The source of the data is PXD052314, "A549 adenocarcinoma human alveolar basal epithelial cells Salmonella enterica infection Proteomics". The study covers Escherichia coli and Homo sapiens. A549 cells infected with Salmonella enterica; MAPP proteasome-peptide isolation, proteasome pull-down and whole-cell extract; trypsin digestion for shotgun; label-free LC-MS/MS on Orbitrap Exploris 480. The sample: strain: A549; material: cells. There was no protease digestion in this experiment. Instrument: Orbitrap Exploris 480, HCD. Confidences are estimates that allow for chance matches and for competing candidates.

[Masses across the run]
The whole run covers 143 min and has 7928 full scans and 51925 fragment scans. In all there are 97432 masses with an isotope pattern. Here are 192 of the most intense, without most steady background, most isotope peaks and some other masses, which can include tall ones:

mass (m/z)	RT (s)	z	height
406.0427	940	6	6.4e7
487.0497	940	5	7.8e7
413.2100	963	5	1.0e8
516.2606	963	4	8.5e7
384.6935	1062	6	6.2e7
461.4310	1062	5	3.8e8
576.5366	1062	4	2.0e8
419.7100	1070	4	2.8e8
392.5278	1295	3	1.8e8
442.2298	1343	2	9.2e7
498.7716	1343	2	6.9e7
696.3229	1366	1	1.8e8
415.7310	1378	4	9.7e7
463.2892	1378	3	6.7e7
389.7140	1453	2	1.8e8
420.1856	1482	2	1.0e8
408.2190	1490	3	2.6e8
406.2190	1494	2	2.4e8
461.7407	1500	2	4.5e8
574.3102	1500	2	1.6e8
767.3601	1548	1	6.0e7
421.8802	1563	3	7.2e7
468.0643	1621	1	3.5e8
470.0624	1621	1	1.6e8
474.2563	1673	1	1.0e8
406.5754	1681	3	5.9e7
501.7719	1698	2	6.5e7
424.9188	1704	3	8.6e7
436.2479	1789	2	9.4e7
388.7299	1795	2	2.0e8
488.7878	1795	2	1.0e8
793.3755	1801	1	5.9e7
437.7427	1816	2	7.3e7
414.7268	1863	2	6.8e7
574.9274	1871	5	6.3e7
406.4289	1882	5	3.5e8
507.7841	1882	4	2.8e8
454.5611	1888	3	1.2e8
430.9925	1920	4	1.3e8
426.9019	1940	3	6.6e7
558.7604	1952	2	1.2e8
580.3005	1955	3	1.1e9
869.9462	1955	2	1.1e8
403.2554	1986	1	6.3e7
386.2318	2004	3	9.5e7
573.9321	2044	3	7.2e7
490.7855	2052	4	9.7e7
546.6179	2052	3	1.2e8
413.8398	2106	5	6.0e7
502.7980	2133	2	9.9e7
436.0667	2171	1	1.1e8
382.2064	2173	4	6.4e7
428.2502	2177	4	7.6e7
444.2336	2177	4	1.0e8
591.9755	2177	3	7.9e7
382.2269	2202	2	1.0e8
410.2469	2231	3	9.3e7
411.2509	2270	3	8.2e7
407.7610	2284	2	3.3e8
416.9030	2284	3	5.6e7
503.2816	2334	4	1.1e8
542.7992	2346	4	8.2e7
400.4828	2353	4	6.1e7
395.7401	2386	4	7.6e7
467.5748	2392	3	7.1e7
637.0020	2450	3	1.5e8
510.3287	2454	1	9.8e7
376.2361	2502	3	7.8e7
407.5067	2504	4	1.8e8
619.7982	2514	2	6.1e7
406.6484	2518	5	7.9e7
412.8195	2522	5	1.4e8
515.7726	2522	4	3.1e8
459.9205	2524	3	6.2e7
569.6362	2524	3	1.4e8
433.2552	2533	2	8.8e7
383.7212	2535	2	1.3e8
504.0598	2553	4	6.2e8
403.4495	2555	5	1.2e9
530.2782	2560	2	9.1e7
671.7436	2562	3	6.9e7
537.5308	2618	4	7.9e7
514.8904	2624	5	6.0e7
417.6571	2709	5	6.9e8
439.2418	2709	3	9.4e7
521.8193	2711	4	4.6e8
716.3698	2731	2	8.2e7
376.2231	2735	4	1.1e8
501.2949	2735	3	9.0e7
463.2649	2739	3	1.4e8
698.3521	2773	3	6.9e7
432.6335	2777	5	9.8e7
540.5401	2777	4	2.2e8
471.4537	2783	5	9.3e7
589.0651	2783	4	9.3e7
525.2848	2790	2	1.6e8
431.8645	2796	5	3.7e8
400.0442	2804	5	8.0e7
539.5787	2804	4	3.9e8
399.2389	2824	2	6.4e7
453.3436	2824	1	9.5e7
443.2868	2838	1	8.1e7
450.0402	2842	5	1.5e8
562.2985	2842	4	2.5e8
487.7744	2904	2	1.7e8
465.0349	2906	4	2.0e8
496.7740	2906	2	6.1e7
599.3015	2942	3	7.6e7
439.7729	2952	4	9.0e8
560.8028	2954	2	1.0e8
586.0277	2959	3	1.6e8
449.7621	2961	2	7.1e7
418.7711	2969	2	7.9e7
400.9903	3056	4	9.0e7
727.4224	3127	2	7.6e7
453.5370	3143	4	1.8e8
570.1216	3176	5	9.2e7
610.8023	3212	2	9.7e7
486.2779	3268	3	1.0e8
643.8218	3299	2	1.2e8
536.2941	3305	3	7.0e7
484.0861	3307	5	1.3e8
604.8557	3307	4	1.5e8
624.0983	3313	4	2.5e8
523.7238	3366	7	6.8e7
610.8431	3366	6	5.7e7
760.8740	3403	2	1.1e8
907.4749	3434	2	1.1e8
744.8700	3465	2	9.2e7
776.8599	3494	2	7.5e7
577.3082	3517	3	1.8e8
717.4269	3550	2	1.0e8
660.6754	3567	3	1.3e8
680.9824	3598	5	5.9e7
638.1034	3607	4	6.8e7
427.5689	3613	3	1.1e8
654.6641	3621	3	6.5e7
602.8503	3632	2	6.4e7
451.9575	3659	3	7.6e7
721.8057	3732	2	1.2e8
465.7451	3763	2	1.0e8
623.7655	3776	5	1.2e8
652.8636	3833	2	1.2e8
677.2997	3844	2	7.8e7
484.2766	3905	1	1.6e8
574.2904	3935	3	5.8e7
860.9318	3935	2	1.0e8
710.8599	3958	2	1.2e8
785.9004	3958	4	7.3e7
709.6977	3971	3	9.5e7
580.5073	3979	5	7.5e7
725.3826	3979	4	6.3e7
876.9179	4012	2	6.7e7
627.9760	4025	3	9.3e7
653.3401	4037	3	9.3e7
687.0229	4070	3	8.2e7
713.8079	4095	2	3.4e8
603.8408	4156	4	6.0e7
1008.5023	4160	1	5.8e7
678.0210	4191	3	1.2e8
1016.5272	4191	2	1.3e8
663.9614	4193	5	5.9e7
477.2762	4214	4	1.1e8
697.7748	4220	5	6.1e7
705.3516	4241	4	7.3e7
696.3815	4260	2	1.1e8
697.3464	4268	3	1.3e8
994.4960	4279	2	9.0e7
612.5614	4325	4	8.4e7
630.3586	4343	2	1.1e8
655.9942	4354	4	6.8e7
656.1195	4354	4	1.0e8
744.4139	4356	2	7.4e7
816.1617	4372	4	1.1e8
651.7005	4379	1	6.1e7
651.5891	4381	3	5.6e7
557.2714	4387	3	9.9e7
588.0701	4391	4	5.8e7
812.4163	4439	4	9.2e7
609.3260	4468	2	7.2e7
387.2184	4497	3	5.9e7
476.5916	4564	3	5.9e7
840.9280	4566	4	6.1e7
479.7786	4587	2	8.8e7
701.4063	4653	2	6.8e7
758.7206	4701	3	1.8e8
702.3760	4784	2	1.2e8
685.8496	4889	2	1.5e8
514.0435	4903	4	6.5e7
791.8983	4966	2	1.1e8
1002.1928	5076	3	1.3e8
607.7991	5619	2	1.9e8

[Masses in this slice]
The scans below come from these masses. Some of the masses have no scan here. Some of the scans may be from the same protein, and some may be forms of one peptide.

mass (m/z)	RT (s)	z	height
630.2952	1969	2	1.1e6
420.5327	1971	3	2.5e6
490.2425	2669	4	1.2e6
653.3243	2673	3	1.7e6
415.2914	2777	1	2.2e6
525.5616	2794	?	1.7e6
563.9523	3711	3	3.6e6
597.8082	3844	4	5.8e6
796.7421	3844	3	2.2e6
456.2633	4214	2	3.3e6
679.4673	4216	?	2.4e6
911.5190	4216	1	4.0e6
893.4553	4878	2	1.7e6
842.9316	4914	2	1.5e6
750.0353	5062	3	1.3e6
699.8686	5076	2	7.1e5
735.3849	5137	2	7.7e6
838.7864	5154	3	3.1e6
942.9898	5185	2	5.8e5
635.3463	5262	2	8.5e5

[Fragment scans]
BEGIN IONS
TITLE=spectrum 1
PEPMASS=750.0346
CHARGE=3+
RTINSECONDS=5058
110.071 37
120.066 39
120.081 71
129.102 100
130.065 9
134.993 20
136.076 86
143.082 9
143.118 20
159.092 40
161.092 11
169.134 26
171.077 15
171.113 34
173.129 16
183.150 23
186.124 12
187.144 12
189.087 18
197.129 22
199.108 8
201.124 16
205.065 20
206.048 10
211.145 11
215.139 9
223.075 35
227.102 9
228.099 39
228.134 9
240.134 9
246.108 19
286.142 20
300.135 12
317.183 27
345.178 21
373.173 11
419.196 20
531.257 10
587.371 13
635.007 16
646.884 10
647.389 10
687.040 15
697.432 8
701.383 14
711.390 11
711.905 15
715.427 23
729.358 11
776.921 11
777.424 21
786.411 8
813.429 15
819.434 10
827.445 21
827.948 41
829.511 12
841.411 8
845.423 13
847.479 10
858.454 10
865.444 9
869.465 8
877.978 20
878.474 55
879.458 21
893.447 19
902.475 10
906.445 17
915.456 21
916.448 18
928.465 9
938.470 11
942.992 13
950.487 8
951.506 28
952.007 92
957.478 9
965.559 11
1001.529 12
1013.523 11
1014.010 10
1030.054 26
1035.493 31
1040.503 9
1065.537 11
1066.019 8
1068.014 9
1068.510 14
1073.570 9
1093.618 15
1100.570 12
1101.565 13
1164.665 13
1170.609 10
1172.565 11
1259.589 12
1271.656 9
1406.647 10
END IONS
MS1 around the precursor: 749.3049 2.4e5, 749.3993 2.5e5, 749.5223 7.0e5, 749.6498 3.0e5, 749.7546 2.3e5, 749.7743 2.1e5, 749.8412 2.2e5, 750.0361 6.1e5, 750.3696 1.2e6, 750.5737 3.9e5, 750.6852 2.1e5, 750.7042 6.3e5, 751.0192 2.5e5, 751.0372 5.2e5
Call: LGDSWGILFSHPRDFTPVCT
How sure: 99%
Source protein: Peroxiredoxin-6 (PRDX6, P30041)
Peak identities:
- y1, 120.066
- y2, 223.075
- y4, 419.196
- y9, 1035.493
- y10, 1172.565
- y11, 1259.589
- y12, 1406.647
- y15++, 845.423
- y16++, 938.470
- y19++, 1068.014
- b2, 171.113
- b3, 286.142
- b4, 373.173
- b7, 729.358
- b16++, 915.456
- b18++, 1013.523
- y2-H2O, 205.065
- b16-H2O++, 906.445
- a2, 143.118
- a4, 345.178
- immonium H, 110.071
- immonium F, 120.081
- immonium W, 159.092
- y19++ isotope, 1068.510

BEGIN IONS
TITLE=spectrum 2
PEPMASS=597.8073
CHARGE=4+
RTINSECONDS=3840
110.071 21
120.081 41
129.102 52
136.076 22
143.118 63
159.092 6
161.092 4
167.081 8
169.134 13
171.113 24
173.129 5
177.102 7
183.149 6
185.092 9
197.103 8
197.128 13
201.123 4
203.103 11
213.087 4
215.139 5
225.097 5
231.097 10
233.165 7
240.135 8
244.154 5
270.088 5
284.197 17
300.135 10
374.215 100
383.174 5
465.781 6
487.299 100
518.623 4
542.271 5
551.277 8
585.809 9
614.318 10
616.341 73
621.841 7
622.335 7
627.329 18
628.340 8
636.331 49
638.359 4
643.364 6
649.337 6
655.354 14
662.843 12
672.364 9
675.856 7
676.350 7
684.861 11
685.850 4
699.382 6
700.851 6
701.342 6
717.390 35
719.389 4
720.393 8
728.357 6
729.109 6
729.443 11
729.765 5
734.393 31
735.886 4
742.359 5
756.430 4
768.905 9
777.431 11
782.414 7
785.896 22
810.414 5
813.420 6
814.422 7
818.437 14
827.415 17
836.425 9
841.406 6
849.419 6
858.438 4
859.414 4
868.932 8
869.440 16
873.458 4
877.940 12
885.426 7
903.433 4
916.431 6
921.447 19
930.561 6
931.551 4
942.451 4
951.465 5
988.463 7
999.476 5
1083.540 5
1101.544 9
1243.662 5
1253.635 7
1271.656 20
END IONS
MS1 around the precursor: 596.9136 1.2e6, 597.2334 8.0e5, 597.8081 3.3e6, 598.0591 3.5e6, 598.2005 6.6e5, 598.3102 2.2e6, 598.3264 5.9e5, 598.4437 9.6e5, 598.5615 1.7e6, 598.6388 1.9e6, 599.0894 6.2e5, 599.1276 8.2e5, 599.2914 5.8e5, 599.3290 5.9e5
Call: GILFSHPRDFTPVCTTELGRAA
How sure: 99%
Source protein: Peroxiredoxin-6 (PRDX6, P30041)
Peak identities:
- y2, 161.092
- y4, 374.215
- y5, 487.299
- y5++, 244.154
- y6, 616.341
- y7, 717.390
- y8, 818.437
- y9, 921.447
- b2, 171.113
- b3, 284.197
- b6, 655.354
- b10++, 585.809
- b11, 1271.656
- b11++, 636.331
- b12++, 684.861
- b13++, 734.393
- b14++, 785.896
- b15++, 836.425
- b17++, 951.465
- y7-H2O, 699.382
- y9-H2O, 903.433
- y16-H2O++, 858.438
- b11-H2O, 1253.635
- b11-H2O++, 627.329
- b12-H2O++, 675.856
- b12-NH3++, 676.350
- b15-H2O++, 827.415
- b16-H2O++, 877.940
- b17-H2O++, 942.451
- a2, 143.118
- a11, 1243.662
- PV-CO internal, 169.134
- TT-H2O internal, 185.092
- SH-CO internal, 197.103
- PV internal, 197.128
- TT internal, 203.103
- TE-H2O internal, 213.087
- SH internal, 225.097
- TE internal, 231.097
- immonium H, 110.071
- immonium F, 120.081

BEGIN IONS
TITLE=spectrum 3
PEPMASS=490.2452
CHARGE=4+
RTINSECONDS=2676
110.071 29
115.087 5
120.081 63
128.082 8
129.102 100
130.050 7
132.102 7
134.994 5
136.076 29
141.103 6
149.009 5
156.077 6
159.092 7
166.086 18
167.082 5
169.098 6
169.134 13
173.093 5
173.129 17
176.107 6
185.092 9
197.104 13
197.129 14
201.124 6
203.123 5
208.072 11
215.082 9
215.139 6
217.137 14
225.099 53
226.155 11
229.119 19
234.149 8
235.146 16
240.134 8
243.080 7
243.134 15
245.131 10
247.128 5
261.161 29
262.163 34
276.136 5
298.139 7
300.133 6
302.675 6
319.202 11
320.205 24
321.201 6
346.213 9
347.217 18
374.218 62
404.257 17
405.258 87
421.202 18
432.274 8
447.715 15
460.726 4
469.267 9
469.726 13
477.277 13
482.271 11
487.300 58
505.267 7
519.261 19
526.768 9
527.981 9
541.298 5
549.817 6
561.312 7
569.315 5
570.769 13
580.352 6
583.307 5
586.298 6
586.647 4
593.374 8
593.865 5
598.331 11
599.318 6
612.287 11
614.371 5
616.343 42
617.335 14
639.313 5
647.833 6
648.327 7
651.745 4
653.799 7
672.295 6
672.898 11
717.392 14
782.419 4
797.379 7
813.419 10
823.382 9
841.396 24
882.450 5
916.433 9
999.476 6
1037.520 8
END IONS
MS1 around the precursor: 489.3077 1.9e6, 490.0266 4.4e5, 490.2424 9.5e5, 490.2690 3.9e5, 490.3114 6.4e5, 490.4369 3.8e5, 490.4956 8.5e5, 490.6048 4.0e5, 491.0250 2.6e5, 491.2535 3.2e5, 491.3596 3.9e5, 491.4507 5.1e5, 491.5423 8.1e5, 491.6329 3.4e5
Relative to scan 2, this peptide measures about 430.25 Da lighter. The peaks in common include scan 2's y4, y5, y6 and y7. Moved by the same mass, divided by the ion's charge: that scan's b6 to 225.099 (b2 here), b11 to 841.396 (b7 here), b11++ to 421.202 (b7++ here), b12++ to 469.726 (b8++ here), b13++ to 519.261 (b9++ here).
Call: SHPRDFTPVCTTELGRAA
How sure: 99%
Source protein: Peroxiredoxin-6 (PRDX6, P30041)
Peak identities:
- y4, 374.218
- y5, 487.300
- y6, 616.343
- y7, 717.392
- b2, 225.099
- b7, 841.396
- b7++, 421.202
- b8++, 469.726
- b9, 1037.520
- b9++, 519.261
- b10++, 570.769
- y6-H2O, 598.331
- y6-NH3, 599.318
- b7-H2O, 823.382
- b8-H2O++, 460.726
- b11-H2O++, 612.287
- a2, 197.104
- immonium H, 110.071
- immonium F, 120.081

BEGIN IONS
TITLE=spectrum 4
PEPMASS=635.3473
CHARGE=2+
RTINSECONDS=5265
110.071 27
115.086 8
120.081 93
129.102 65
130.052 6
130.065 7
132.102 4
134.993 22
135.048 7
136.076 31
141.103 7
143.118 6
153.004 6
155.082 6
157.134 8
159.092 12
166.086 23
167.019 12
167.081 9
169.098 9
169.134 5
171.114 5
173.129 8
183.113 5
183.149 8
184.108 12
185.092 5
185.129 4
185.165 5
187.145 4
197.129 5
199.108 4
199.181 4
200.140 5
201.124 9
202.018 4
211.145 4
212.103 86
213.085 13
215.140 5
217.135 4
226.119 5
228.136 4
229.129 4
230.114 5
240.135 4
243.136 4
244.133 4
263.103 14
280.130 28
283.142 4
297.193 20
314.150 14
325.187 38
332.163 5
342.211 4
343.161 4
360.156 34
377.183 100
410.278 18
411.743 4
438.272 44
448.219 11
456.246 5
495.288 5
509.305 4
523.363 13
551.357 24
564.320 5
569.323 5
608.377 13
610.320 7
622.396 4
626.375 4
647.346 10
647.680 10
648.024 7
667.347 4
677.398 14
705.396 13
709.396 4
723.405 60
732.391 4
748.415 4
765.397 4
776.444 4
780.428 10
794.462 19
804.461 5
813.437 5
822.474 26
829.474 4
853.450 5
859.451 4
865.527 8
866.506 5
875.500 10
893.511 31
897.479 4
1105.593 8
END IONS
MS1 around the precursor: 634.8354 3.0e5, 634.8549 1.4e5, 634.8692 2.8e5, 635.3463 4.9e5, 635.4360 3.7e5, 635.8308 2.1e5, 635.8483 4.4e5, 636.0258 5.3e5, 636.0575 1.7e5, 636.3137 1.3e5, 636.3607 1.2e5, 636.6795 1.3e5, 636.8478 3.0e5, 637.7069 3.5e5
Call: PGGLLLGDVAPNF
How sure: 99%
Source protein: Peroxiredoxin-6 (PRDX6, P30041)
Peak identities:
- y1, 166.086
- y2, 280.130
- y3, 377.183
- y4, 448.219
- b2, 155.082
- b3, 212.103
- b4, 325.187
- b5, 438.272
- b6, 551.357
- b7, 608.377
- b8, 723.405
- b9, 822.474
- b10, 893.511
- y2-NH3, 263.103
- y3-NH3, 360.156
- b8-H2O, 705.396
- b9-H2O, 804.461
- b10-H2O, 875.500
- a3, 184.108
- a4, 297.193
- a5, 410.278
- a6, 523.363
- AP-CO internal, 141.103
- GL-CO internal, 143.118
- AP internal, 169.098
- GL internal, 171.114
- GGL internal, 228.136
- APN internal, 283.142
- GDVA internal, 343.161
- immonium F, 120.081

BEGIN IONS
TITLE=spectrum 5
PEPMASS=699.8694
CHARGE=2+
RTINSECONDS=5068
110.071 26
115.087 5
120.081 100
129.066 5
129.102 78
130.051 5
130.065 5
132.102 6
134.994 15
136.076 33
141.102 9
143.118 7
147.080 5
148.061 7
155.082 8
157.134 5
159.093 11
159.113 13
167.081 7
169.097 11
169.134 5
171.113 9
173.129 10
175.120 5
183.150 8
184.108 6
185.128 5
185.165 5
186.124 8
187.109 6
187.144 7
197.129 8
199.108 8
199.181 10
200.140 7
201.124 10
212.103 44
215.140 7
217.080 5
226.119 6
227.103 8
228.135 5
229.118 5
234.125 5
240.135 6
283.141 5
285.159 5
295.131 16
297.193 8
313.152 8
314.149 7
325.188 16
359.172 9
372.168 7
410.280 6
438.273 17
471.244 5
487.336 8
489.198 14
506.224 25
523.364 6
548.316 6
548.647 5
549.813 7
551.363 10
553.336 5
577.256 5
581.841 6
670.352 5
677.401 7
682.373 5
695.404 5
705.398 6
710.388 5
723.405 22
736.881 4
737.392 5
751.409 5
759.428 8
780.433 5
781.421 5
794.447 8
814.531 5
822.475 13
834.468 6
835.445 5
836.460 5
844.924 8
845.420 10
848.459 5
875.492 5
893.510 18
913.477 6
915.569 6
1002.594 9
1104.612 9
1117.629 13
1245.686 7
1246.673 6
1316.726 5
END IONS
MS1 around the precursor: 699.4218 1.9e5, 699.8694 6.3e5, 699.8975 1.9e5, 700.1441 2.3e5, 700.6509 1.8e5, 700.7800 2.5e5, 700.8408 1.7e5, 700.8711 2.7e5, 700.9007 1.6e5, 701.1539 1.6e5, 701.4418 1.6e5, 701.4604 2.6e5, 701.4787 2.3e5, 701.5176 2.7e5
Relative to scan 4, this peptide measures about 129.04 Da heavier. The peaks in common include scan 4's b2, b3, b4, b5, b6, b8, b9 and b10. Shifted by that mass: scan 4's y1 to 295.131 (y2 here), y3 to 506.224 (y4 here), y4 to 577.256 (y5 here).
Call: PGGLLLGDVAPNFE
How sure: 99%
Source protein: Peroxiredoxin-6 (PRDX6, P30041)
Peak identities:
- y1, 148.061
- y2, 295.131
- y4, 506.224
- y5, 577.256
- b2, 155.082
- b3, 212.103
- b4, 325.188
- b5, 438.273
- b6, 551.363
- b8, 723.405
- b9, 822.475
- b10, 893.510
- b12, 1104.612
- y1-H2O, 130.051
- y4-NH3, 489.198
- b8-H2O, 705.398
- b10-H2O, 875.492
- a3, 184.108
- a4, 297.193
- a5, 410.280
- a6, 523.364
- GGL internal, 228.135
- APN internal, 283.141
- PNF internal, 359.172
- immonium F, 120.081

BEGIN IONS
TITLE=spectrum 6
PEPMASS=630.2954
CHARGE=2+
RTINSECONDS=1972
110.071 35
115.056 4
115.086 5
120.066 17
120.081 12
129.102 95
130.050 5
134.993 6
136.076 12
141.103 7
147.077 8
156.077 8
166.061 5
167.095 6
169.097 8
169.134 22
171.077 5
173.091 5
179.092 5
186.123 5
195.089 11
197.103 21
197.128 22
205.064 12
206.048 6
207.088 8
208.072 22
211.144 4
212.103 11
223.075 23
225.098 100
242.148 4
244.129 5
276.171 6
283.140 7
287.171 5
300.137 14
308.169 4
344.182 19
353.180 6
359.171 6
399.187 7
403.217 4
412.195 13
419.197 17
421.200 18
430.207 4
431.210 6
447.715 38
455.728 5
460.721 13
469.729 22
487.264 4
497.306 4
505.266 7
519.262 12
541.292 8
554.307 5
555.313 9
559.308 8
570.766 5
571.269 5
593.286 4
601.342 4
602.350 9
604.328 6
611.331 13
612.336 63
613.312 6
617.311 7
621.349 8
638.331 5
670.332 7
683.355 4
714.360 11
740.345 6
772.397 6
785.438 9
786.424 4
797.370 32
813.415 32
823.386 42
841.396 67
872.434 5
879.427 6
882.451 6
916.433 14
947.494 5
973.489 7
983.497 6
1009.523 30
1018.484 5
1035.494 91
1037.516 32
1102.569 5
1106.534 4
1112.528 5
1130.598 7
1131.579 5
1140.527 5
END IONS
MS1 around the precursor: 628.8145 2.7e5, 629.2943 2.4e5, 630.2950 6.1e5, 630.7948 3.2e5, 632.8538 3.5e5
Compared with scan 3, the neutral mass is about 698.38 Da lighter. The peaks in common include that scan's b2, b7, b7++, b8++, b9, b9++ and b10++.
Call: SHPRDFTPVCT
How sure: 99%
Source protein: Peroxiredoxin-6 (PRDX6, P30041)
Peak identities:
- y1, 120.066
- y2, 223.075
- y4, 419.197
- y9, 1035.494
- b2, 225.098
- b5, 593.286
- b6, 740.345
- b7, 841.396
- b7++, 421.200
- b8++, 469.729
- b9, 1037.516
- b9++, 519.262
- b10, 1140.527
- b10++, 570.766
- y2-H2O, 205.064
- b2-H2O, 207.088
- b7-H2O, 823.386
- b7-H2O++, 412.195
- b8-H2O++, 460.721
- a2, 197.103
- a9, 1009.523
- a10, 1112.528
- PV-CO internal, 169.134
- PV internal, 197.128
- PVC internal, 300.137
- PRDFTP internal, 714.360
- immonium H, 110.071
- immonium F, 120.081
- b10++ isotope, 571.269

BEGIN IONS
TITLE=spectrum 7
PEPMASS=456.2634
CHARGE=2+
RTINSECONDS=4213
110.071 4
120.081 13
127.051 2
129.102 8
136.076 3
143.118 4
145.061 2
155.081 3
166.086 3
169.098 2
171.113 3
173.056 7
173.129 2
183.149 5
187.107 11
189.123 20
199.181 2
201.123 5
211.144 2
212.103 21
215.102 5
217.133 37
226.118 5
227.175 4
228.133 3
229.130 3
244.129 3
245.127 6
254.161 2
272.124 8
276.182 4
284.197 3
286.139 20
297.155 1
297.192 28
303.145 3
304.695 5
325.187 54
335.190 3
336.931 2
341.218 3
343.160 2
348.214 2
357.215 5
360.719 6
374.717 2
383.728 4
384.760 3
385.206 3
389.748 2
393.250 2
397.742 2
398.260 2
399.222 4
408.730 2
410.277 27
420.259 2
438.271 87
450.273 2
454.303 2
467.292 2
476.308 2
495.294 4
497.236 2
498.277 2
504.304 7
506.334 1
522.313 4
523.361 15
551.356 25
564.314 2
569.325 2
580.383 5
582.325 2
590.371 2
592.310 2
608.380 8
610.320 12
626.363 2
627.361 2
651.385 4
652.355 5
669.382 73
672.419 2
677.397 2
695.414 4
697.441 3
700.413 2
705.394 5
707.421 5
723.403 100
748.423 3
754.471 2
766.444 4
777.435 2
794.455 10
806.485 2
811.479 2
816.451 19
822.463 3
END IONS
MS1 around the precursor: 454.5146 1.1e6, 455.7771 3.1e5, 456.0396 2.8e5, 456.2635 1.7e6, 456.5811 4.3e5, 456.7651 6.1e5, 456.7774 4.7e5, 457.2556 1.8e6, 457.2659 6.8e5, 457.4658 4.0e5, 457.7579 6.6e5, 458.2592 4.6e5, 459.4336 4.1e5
Compared with scan 4, the neutral mass is about 358.17 Da lighter. Recurring here: that scan's b2, b3, b4, b5, b6, b7 and b8.
Call: PGGLLLGDVA
How sure: 99%
Source protein: Peroxiredoxin-6 (PRDX6, P30041)
Peak identities:
- y2, 189.123
- b2, 155.081
- b3, 212.103
- b4, 325.187
- b5, 438.271
- b6, 551.356
- b7, 608.380
- b8, 723.403
- y2-H2O, 171.113
- y3-H2O, 286.139
- y4-H2O, 343.160
- y6-H2O, 569.325
- b5-H2O, 420.259
- b7-H2O, 590.371
- b8-H2O, 705.394
- a4, 297.192
- a5, 410.277
- a6, 523.361
- a7, 580.383
- GD-CO internal, 145.061
- GD internal, 173.056
- DV-CO internal, 187.107
- LL-CO internal, 199.181
- DV internal, 215.102
- LL internal, 227.175
- GGL internal, 228.133
- GDV internal, 272.124
- GLL internal, 284.197
- GGLL internal, 341.218
- LGDV internal, 385.206
- LLGD internal, 399.222

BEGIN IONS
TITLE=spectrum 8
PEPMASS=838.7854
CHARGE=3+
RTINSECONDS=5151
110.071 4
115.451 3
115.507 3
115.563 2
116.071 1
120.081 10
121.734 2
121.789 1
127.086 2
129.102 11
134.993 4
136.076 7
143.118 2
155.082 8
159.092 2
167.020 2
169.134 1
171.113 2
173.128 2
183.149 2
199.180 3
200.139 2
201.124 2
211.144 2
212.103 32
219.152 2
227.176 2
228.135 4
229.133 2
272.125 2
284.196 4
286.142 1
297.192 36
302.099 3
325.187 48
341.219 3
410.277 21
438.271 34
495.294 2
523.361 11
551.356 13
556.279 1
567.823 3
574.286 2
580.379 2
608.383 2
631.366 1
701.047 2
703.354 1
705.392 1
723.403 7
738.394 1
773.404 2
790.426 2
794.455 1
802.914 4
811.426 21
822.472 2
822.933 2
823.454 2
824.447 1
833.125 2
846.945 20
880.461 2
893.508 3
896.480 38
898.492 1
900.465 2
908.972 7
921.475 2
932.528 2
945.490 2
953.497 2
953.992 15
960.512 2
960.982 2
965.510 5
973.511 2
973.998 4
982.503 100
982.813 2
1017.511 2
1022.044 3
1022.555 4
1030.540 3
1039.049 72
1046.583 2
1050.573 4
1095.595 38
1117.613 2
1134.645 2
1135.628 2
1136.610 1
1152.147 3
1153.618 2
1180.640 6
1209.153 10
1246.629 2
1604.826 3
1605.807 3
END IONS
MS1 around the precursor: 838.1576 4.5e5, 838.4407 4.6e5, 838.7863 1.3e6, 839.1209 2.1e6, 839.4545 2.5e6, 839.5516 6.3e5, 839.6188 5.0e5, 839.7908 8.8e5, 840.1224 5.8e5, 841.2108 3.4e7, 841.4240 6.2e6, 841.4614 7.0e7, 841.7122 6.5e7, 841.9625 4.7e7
Against scan 5, this peptide measures about 1115.61 Da heavier. Recurring here: scan 5's b2, b3, b4, b5, b6, b8, b9 and b10.
Call: PGGLLLGDVAPNFEANTTVGRIRF
How sure: 90%
Source protein: Peroxiredoxin-6 (PRDX6, P30041)
Peak identities:
- y10, 1134.645
- y10++, 567.823
- y14++, 811.426
- y15++, 846.945
- y16++, 896.480
- y17++, 953.992
- y18++, 982.503
- y19++, 1039.049
- y20++, 1095.595
- y22++, 1180.640
- y23++, 1209.153
- b2, 155.082
- b3, 212.103
- b4, 325.187
- b5, 438.271
- b6, 551.356
- b7, 608.383
- b8, 723.403
- b9, 822.472
- b10, 893.508
- y5-NH3, 631.366
- y8-NH3, 932.528
- y9-NH3, 1046.583
- y10-NH3, 1117.613
- y14-NH3, 1604.826
- y14-NH3++, 802.914
- y18-NH3++, 973.998
- y19-NH3++, 1030.540
- b8-H2O, 705.392
- a2, 127.086
- a4, 297.192
- a5, 410.277
- a6, 523.361
- a7, 580.379
- GL-CO internal, 143.118
- GL internal, 171.113
- TV-CO internal, 173.128
- LL-CO internal, 199.180
- TV internal, 201.124
- LL internal, 227.176
- GGL internal, 228.135
- GDV internal, 272.125
- GLL internal, 284.196
- LGD internal, 286.142
- GGLL internal, 341.219
- immonium F, 120.081

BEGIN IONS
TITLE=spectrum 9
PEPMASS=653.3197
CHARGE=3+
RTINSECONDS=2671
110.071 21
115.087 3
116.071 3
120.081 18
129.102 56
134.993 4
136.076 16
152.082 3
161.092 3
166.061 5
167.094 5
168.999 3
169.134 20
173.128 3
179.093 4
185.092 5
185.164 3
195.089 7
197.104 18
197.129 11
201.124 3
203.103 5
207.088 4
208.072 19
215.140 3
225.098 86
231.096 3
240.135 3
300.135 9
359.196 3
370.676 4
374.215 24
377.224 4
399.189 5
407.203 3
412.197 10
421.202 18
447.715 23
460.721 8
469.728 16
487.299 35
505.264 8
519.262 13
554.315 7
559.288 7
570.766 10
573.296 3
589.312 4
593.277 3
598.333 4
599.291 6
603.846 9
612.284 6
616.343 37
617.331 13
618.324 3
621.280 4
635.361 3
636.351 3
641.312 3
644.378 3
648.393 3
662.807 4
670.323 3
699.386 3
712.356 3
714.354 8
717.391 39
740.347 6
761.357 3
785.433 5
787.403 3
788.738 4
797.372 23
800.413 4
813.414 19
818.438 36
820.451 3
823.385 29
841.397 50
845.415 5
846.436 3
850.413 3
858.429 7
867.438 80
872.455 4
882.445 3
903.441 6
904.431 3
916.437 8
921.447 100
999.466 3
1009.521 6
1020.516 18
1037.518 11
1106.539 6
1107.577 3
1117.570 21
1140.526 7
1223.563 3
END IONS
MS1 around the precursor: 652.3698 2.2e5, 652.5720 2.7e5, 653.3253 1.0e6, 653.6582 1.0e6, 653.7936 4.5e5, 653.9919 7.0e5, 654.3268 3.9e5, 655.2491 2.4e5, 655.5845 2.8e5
Same neutral mass as scan 3, at another charge and at about the same time. Recurring here: scan 3's b8++, b9, b9++, b10++, y4, y5, y6 and y7.
Call: SHPRDFTPVCTTELGRAA
How sure: 90%
Source protein: Peroxiredoxin-6 (PRDX6, P30041)
Peak identities:
- y2, 161.092
- y4, 374.215
- y5, 487.299
- y6, 616.343
- y7, 717.391
- y7++, 359.196
- y8, 818.438
- y9, 921.447
- y10, 1020.516
- y11, 1117.570
- y11++, 559.288
- y16++, 867.438
- b2, 225.098
- b5, 593.277
- b6, 740.347
- b6++, 370.676
- b7, 841.397
- b7++, 421.202
- b8++, 469.728
- b9, 1037.518
- b9++, 519.262
- b10, 1140.526
- b10++, 570.766
- y6-H2O, 598.333
- y9-H2O, 903.441
- y16-H2O++, 858.429
- b2-H2O, 207.088
- b7-H2O, 823.385
- b7-H2O++, 412.197
- b8-H2O++, 460.721
- b11-H2O, 1223.563
- b11-H2O++, 612.284
- b12-H2O++, 662.807
- a2, 197.104
- a6, 712.356
- a9, 1009.521
- PV-CO internal, 169.134
- TT-H2O internal, 185.092
- PV internal, 197.129
- TT internal, 203.103
- TE internal, 231.096
- PVC internal, 300.135
- PRDFTP internal, 714.354
- immonium H, 110.071
- immonium F, 120.081

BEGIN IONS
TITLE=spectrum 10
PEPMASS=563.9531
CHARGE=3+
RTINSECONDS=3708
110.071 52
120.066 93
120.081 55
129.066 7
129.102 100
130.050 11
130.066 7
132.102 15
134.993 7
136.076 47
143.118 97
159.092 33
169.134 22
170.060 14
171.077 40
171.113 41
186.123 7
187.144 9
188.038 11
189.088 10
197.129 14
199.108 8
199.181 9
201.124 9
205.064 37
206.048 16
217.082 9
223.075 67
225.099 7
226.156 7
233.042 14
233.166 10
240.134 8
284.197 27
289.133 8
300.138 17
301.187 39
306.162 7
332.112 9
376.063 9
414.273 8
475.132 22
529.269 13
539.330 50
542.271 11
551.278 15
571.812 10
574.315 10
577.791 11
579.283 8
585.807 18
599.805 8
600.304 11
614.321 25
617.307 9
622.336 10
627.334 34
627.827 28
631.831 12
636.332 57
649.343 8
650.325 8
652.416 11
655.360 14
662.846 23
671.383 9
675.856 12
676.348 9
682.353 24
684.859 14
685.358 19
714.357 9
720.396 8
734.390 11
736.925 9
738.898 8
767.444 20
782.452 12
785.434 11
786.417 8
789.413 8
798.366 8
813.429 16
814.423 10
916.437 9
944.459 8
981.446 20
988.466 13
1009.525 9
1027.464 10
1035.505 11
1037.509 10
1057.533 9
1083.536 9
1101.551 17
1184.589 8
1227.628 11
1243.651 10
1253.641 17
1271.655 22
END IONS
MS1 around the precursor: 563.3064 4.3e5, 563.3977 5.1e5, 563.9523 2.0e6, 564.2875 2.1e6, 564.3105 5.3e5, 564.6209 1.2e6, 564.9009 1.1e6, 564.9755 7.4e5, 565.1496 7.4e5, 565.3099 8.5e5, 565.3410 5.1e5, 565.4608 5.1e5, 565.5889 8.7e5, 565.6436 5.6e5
Against scan 6, this peptide measures about 430.26 Da heavier. Shared peaks include scan 6's y1 and y2. Moved by the same mass, divided by the ion's charge: that scan's b2 to 655.360 (b6 here), b7 to 1271.655 (b11 here), b7++ to 636.332 (b11++ here), b8++ to 684.859 (b12++ here), b9++ to 734.390 (b13++ here).
Call: GILFSHPRDFTPVCT
How sure: 99%
Source protein: Peroxiredoxin-6 (PRDX6, P30041)
Peak identities:
- y1, 120.066
- y2, 223.075
- b2, 171.113
- b3, 284.197
- b6, 655.360
- b10++, 585.807
- b11, 1271.655
- b11++, 636.332
- b12++, 684.859
- b13++, 734.390
- y2-H2O, 205.064
- b11-H2O, 1253.641
- b12-H2O++, 675.856
- b12-NH3++, 676.348
- a2, 143.118
- PVC internal, 300.138
- PRDFT internal, 617.307
- PRDFTP internal, 714.357
- immonium H, 110.071
- immonium F, 120.081
- b12++ isotope, 685.358

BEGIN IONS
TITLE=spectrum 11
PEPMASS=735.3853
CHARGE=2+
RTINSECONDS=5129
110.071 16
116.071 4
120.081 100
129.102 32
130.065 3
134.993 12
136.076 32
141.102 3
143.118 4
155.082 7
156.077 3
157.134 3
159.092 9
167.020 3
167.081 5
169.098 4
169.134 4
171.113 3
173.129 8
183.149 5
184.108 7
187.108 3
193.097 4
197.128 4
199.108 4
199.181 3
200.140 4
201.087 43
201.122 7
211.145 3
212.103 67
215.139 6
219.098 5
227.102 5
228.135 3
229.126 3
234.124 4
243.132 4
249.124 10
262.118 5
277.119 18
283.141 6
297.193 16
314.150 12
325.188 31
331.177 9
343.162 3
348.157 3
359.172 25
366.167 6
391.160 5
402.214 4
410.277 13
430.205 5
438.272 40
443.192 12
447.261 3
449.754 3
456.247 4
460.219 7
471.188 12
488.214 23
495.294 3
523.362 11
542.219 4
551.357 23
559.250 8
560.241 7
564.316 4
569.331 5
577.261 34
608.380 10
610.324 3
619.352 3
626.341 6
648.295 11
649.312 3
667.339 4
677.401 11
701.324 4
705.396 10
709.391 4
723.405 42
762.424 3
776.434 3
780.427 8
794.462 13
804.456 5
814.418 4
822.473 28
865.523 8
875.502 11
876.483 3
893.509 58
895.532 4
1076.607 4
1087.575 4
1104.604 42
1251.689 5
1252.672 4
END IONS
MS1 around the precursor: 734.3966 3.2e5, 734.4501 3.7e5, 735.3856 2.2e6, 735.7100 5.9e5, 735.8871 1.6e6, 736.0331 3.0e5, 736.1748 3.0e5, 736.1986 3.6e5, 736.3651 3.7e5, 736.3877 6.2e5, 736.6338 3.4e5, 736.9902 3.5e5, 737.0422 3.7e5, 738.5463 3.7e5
Against scan 5, this peptide measures about 71.03 Da heavier. The peaks in common include scan 5's b3, b4, b5, b6, b8, b9, b10 and b12. Shifted by that mass: that scan's y1 to 219.098 (y2 here), y2 to 366.167 (y3 here), y4 to 577.261 (y5 here), y5 to 648.295 (y6 here).
Call: PGGLLLGDVAPNFEA
How sure: 99%
Source protein: Peroxiredoxin-6 (PRDX6, P30041)
Peak identities:
- y2, 219.098
- y3, 366.167
- y5, 577.261
- y6, 648.295
- b2, 155.082
- b3, 212.103
- b4, 325.188
- b5, 438.272
- b6, 551.357
- b7, 608.380
- b8, 723.405
- b9, 822.473
- b10, 893.509
- b12, 1104.604
- y2-H2O, 201.087
- y3-H2O, 348.157
- y5-H2O, 559.250
- y5-NH3, 560.241
- b8-H2O, 705.396
- b9-H2O, 804.456
- b10-H2O, 875.502
- b12-NH3, 1087.575
- a3, 184.108
- a4, 297.193
- a5, 410.277
- a6, 523.362
- a12, 1076.607
- AP-CO internal, 141.102
- GL-CO internal, 143.118
- AP internal, 169.098
- GL internal, 171.113
- GGL internal, 228.135
- NF-CO internal, 234.124
- FE-CO internal, 249.124
- NF internal, 262.118
- FE internal, 277.119
- APN internal, 283.141
- GDVA internal, 343.162
- PNF internal, 359.172
- NFE internal, 391.160
- PNFE internal, 488.214
- immonium F, 120.081

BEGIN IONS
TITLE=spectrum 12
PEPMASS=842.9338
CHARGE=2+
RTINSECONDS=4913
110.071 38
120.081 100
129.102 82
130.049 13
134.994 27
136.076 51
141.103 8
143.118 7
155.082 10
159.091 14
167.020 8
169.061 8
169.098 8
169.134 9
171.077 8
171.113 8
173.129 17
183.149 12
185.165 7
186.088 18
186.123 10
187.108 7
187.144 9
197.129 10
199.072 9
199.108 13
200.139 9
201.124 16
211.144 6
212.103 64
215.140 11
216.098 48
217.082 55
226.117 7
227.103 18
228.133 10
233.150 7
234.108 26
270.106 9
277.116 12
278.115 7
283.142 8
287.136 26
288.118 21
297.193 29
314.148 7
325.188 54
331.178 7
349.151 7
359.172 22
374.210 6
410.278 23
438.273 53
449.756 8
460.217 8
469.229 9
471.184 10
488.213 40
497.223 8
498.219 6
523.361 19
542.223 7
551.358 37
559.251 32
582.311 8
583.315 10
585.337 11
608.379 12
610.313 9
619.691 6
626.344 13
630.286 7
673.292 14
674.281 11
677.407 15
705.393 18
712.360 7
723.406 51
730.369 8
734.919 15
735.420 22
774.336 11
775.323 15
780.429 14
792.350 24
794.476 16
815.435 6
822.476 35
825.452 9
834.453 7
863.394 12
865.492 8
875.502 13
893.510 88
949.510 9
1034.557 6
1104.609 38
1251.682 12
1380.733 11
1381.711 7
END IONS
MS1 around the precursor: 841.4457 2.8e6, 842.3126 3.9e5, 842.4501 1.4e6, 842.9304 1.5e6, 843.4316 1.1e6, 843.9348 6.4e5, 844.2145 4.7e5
Relative to scan 11, the neutral mass is about 215.10 Da heavier. Shared peaks include scan 11's b4, b5, b6, b7, b8, b9, b10 and b12. Moved by the same mass: scan 11's y5 to 792.350 (y7 here), y6 to 863.394 (y8 here).
Call: PGGLLLGDVAPNFEANT
How sure: 99%
Source protein: Peroxiredoxin-6 (PRDX6, P30041)
Peak identities:
- y2, 234.108
- y7, 792.350
- y8, 863.394
- b2, 155.082
- b3, 212.103
- b4, 325.188
- b5, 438.273
- b6, 551.358
- b7, 608.379
- b8, 723.406
- b9, 822.476
- b10, 893.510
- b12, 1104.609
- b13, 1251.682
- b14, 1380.733
- y2-H2O, 216.098
- y2-NH3, 217.082
- y3-H2O, 287.136
- y3-NH3, 288.118
- y7-H2O, 774.336
- y7-NH3, 775.323
- b8-H2O, 705.393
- b10-H2O, 875.502
- a4, 297.193
- a5, 410.278
- a6, 523.361
- a9, 794.476
- AP-CO internal, 141.103
- GL-CO internal, 143.118
- AP internal, 169.098
- GL internal, 171.113
- AN internal, 186.088
- GGL internal, 228.133
- APN internal, 283.142
- PNF internal, 359.172
- PNFE internal, 488.213
- PNFEA internal, 559.251
- PNFEAN internal, 673.292
- immonium F, 120.081

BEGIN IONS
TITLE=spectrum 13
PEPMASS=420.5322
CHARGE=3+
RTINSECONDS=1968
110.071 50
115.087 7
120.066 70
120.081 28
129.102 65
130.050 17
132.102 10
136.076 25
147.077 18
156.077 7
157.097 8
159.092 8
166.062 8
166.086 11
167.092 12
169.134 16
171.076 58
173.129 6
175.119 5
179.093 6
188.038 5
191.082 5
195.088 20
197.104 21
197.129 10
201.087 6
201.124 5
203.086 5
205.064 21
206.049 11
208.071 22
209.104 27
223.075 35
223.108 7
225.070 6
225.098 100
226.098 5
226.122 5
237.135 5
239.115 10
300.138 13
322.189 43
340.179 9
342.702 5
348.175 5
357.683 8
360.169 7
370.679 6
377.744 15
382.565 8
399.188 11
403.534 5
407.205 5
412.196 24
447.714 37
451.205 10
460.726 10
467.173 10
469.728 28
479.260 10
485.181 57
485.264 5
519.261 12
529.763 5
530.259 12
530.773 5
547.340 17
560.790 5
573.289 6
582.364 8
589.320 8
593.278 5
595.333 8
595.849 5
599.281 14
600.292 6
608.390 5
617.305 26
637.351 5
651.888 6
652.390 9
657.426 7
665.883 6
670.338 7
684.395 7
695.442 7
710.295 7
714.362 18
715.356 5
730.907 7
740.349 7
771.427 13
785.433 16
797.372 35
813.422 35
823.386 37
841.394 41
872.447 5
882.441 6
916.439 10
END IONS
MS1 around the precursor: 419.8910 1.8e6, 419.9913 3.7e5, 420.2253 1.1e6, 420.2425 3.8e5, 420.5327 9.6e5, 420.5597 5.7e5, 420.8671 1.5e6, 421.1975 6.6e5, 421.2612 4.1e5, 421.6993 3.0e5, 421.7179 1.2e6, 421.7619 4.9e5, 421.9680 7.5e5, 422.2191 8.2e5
Same neutral mass as scan 6, in a different charge state and at about the same time. The peaks in common include scan 6's b2, b5, b6, b7, b8++, b9++, y1 and y2.
Call: SHPRDFTPVCT
How sure: 99%
Source protein: Peroxiredoxin-6 (PRDX6, P30041)
Peak identities:
- y1, 120.066
- y2, 223.075
- b2, 225.098
- b5, 593.278
- b6, 740.349
- b6++, 370.679
- b7, 841.394
- b8++, 469.728
- b9++, 519.261
- y2-H2O, 205.064
- b7-H2O, 823.386
- b7-H2O++, 412.196
- b8-H2O++, 460.726
- a2, 197.104
- PVC internal, 300.138
- PRDFT internal, 617.305
- PRDFTP internal, 714.362
- immonium H, 110.071
- immonium F, 120.081

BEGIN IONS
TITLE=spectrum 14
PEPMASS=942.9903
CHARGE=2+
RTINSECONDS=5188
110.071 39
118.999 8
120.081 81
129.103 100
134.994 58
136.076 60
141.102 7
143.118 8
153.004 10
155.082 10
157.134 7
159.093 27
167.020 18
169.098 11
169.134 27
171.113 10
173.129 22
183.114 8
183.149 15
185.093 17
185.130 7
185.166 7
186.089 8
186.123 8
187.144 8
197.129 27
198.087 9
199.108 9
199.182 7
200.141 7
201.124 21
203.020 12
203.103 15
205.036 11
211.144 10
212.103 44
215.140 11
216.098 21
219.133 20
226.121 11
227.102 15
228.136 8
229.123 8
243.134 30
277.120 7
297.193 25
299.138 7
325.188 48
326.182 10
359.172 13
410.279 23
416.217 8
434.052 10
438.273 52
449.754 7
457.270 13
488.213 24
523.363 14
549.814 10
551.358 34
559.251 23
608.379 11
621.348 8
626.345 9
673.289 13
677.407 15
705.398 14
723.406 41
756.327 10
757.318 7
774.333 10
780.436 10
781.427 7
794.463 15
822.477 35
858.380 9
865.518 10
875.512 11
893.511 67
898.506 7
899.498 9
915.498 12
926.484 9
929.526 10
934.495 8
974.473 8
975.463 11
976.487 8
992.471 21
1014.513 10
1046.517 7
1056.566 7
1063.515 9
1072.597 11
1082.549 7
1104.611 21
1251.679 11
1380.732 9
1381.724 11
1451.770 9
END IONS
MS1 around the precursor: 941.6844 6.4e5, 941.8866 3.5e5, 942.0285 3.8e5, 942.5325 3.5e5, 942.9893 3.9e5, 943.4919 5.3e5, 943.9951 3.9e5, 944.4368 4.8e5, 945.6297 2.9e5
Relative to scan 12, this peptide measures about 200.11 Da heavier. Shared peaks include that scan's b6, b7, b8, b9, b10, b12, b13 and b14. Shifted by that mass: that scan's y7 to 992.471 (y9 here), y8 to 1063.515 (y10 here).
Call: PGGLLLGDVAPNFEANTTV
How sure: 99%
Source protein: Peroxiredoxin-6 (PRDX6, P30041)
Peak identities:
- y2, 219.133
- y9, 992.471
- y10, 1063.515
- b2, 155.082
- b3, 212.103
- b4, 325.188
- b5, 438.273
- b6, 551.358
- b7, 608.379
- b8, 723.406
- b9, 822.477
- b10, 893.511
- b12, 1104.611
- b13, 1251.679
- b14, 1380.732
- b15, 1451.770
- y2-H2O, 201.124
- y4-H2O, 416.217
- b8-H2O, 705.398
- a4, 297.193
- a5, 410.279
- a6, 523.363
- a10, 865.518
- GGL internal, 228.136
- PNF internal, 359.172
- PNFE internal, 488.213
- PNFEA internal, 559.251
- immonium F, 120.081
- b14 isotope, 1381.724

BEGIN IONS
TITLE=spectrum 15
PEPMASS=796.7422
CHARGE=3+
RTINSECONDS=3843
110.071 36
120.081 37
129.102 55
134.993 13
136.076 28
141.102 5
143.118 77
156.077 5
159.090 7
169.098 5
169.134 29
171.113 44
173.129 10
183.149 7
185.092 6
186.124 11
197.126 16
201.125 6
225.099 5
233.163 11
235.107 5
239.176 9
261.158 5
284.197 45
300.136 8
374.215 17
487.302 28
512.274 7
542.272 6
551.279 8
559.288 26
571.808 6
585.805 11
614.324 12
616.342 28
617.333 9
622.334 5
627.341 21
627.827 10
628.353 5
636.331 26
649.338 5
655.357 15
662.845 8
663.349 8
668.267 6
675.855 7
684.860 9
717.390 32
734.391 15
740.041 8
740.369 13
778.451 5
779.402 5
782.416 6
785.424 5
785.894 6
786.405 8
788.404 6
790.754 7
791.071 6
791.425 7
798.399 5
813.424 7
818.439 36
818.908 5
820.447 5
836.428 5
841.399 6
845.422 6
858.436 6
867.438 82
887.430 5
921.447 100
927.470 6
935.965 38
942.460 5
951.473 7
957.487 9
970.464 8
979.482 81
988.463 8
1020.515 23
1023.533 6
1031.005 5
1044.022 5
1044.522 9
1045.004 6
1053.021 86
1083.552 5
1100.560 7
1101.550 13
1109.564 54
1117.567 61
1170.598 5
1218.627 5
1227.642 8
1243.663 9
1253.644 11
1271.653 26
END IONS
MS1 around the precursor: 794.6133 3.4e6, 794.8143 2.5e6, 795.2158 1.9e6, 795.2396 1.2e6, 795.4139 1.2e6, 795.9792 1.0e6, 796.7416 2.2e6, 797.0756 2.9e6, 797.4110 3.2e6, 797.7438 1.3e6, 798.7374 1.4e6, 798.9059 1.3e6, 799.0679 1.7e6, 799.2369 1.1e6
Same neutral mass as scan 2, in a different charge state and at about the same time. Shared peaks include that scan's b15++, b17++, y4, y5, y6, y7, y8 and y9.
Call: GILFSHPRDFTPVCTTELGRAA
How sure: 99%
Source protein: Peroxiredoxin-6 (PRDX6, P30041)
Peak identities:
- y4, 374.215
- y5, 487.302
- y6, 616.342
- y7, 717.390
- y8, 818.439
- y9, 921.447
- y10, 1020.515
- y11, 1117.567
- y11++, 559.288
- y12, 1218.627
- y15++, 818.908
- y16++, 867.438
- y17++, 935.965
- y18++, 979.482
- y19++, 1053.021
- y20++, 1109.564
- y20+++, 740.041
- b2, 171.113
- b3, 284.197
- b6, 655.357
- b9, 1023.533
- b9++, 512.274
- b10, 1170.598
- b10++, 585.805
- b11, 1271.653
- b11++, 636.331
- b12++, 684.860
- b13++, 734.391
- b14++, 785.894
- b15++, 836.428
- b17++, 951.473
- y16-H2O++, 858.436
- b11-H2O, 1253.644
- b12-H2O++, 675.855
- b17-H2O++, 942.460
- a2, 143.118
- a11, 1243.663
- prec-NH3+++, 791.071
- SH internal, 225.099
- FS internal, 235.107
- PVC internal, 300.136
- immonium H, 110.071
- immonium F, 120.081

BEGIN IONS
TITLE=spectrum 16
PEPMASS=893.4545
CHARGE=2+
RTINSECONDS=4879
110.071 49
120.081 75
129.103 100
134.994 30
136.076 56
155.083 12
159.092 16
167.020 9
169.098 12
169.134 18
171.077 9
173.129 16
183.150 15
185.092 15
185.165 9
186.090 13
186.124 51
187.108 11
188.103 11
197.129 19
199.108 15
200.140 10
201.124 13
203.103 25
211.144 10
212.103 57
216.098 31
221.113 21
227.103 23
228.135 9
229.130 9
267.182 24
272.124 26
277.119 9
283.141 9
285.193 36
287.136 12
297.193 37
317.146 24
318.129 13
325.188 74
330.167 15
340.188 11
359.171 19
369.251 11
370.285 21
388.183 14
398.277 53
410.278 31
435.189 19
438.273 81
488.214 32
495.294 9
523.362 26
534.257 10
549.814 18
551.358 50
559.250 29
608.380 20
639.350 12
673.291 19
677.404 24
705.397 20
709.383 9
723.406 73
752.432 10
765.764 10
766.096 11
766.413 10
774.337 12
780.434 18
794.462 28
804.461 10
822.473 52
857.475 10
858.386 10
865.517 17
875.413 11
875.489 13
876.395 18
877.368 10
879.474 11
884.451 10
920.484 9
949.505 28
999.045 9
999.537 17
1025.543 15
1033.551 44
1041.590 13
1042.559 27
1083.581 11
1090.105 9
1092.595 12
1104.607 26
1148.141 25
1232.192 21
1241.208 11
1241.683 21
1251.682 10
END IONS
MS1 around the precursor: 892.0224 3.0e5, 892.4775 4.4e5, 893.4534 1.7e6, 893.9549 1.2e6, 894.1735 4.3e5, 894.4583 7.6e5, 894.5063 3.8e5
Against scan 14, the neutral mass is about 99.07 Da lighter. Recurring here: that scan's b4, b5, b6, b7, b8, b9, b12 and b13.
Call: PGGLLLGDVAPNFEANTT
How sure: 99%
Source protein: Peroxiredoxin-6 (PRDX6, P30041)
Peak identities:
- y2, 221.113
- b2, 155.083
- b3, 212.103
- b4, 325.188
- b5, 438.273
- b6, 551.358
- b7, 608.380
- b8, 723.406
- b9, 822.473
- b12, 1104.607
- b13, 1251.682
- y2-H2O, 203.103
- y3-H2O, 317.146
- y3-NH3, 318.129
- y4-H2O, 388.183
- b8-H2O, 705.397
- b9-H2O, 804.461
- a4, 297.193
- a5, 410.278
- a6, 523.362
- prec-H2O++, 884.451
- GGL internal, 228.135
- GDV internal, 272.124
- APN internal, 283.141
- ANT internal, 287.136
- PNF internal, 359.171
- PNFE internal, 488.214
- PNFEA internal, 559.250
- PNFEAN internal, 673.291
- immonium F, 120.081

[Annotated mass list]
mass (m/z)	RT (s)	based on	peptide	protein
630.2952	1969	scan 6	SHPRDFTPVCT	PRDX6
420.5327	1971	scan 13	SHPRDFTPVCT	PRDX6
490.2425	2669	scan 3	SHPRDFTPVCTTELGRAA	PRDX6
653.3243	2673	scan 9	SHPRDFTPVCTTELGRAA	PRDX6
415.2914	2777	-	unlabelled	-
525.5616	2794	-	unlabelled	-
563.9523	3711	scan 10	GILFSHPRDFTPVCT	PRDX6
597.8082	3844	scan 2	GILFSHPRDFTPVCTTELGRAA	PRDX6
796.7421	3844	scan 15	GILFSHPRDFTPVCTTELGRAA	PRDX6
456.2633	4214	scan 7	PGGLLLGDVA	PRDX6
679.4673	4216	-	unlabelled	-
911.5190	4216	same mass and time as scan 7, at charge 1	PGGLLLGDVA	PRDX6
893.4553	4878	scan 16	PGGLLLGDVAPNFEANTT	PRDX6
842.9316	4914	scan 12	PGGLLLGDVAPNFEANT	PRDX6
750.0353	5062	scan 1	LGDSWGILFSHPRDFTPVCT	PRDX6
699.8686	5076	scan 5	PGGLLLGDVAPNFE	PRDX6
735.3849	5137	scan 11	PGGLLLGDVAPNFEA	PRDX6
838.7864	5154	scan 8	PGGLLLGDVAPNFEANTTVGRIRF	PRDX6
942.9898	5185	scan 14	PGGLLLGDVAPNFEANTTV	PRDX6
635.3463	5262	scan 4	PGGLLLGDVAPNF	PRDX6

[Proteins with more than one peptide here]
- Scans 1, 2, 3, 4, 5, 6, 7, 8, 9, 10, 11, 12, 13, 14, 15 and 16: 13 peptides of Peroxiredoxin-6 (PRDX6, P30041). These scans cover residues 2-25 and 29-55 of its 224 residues.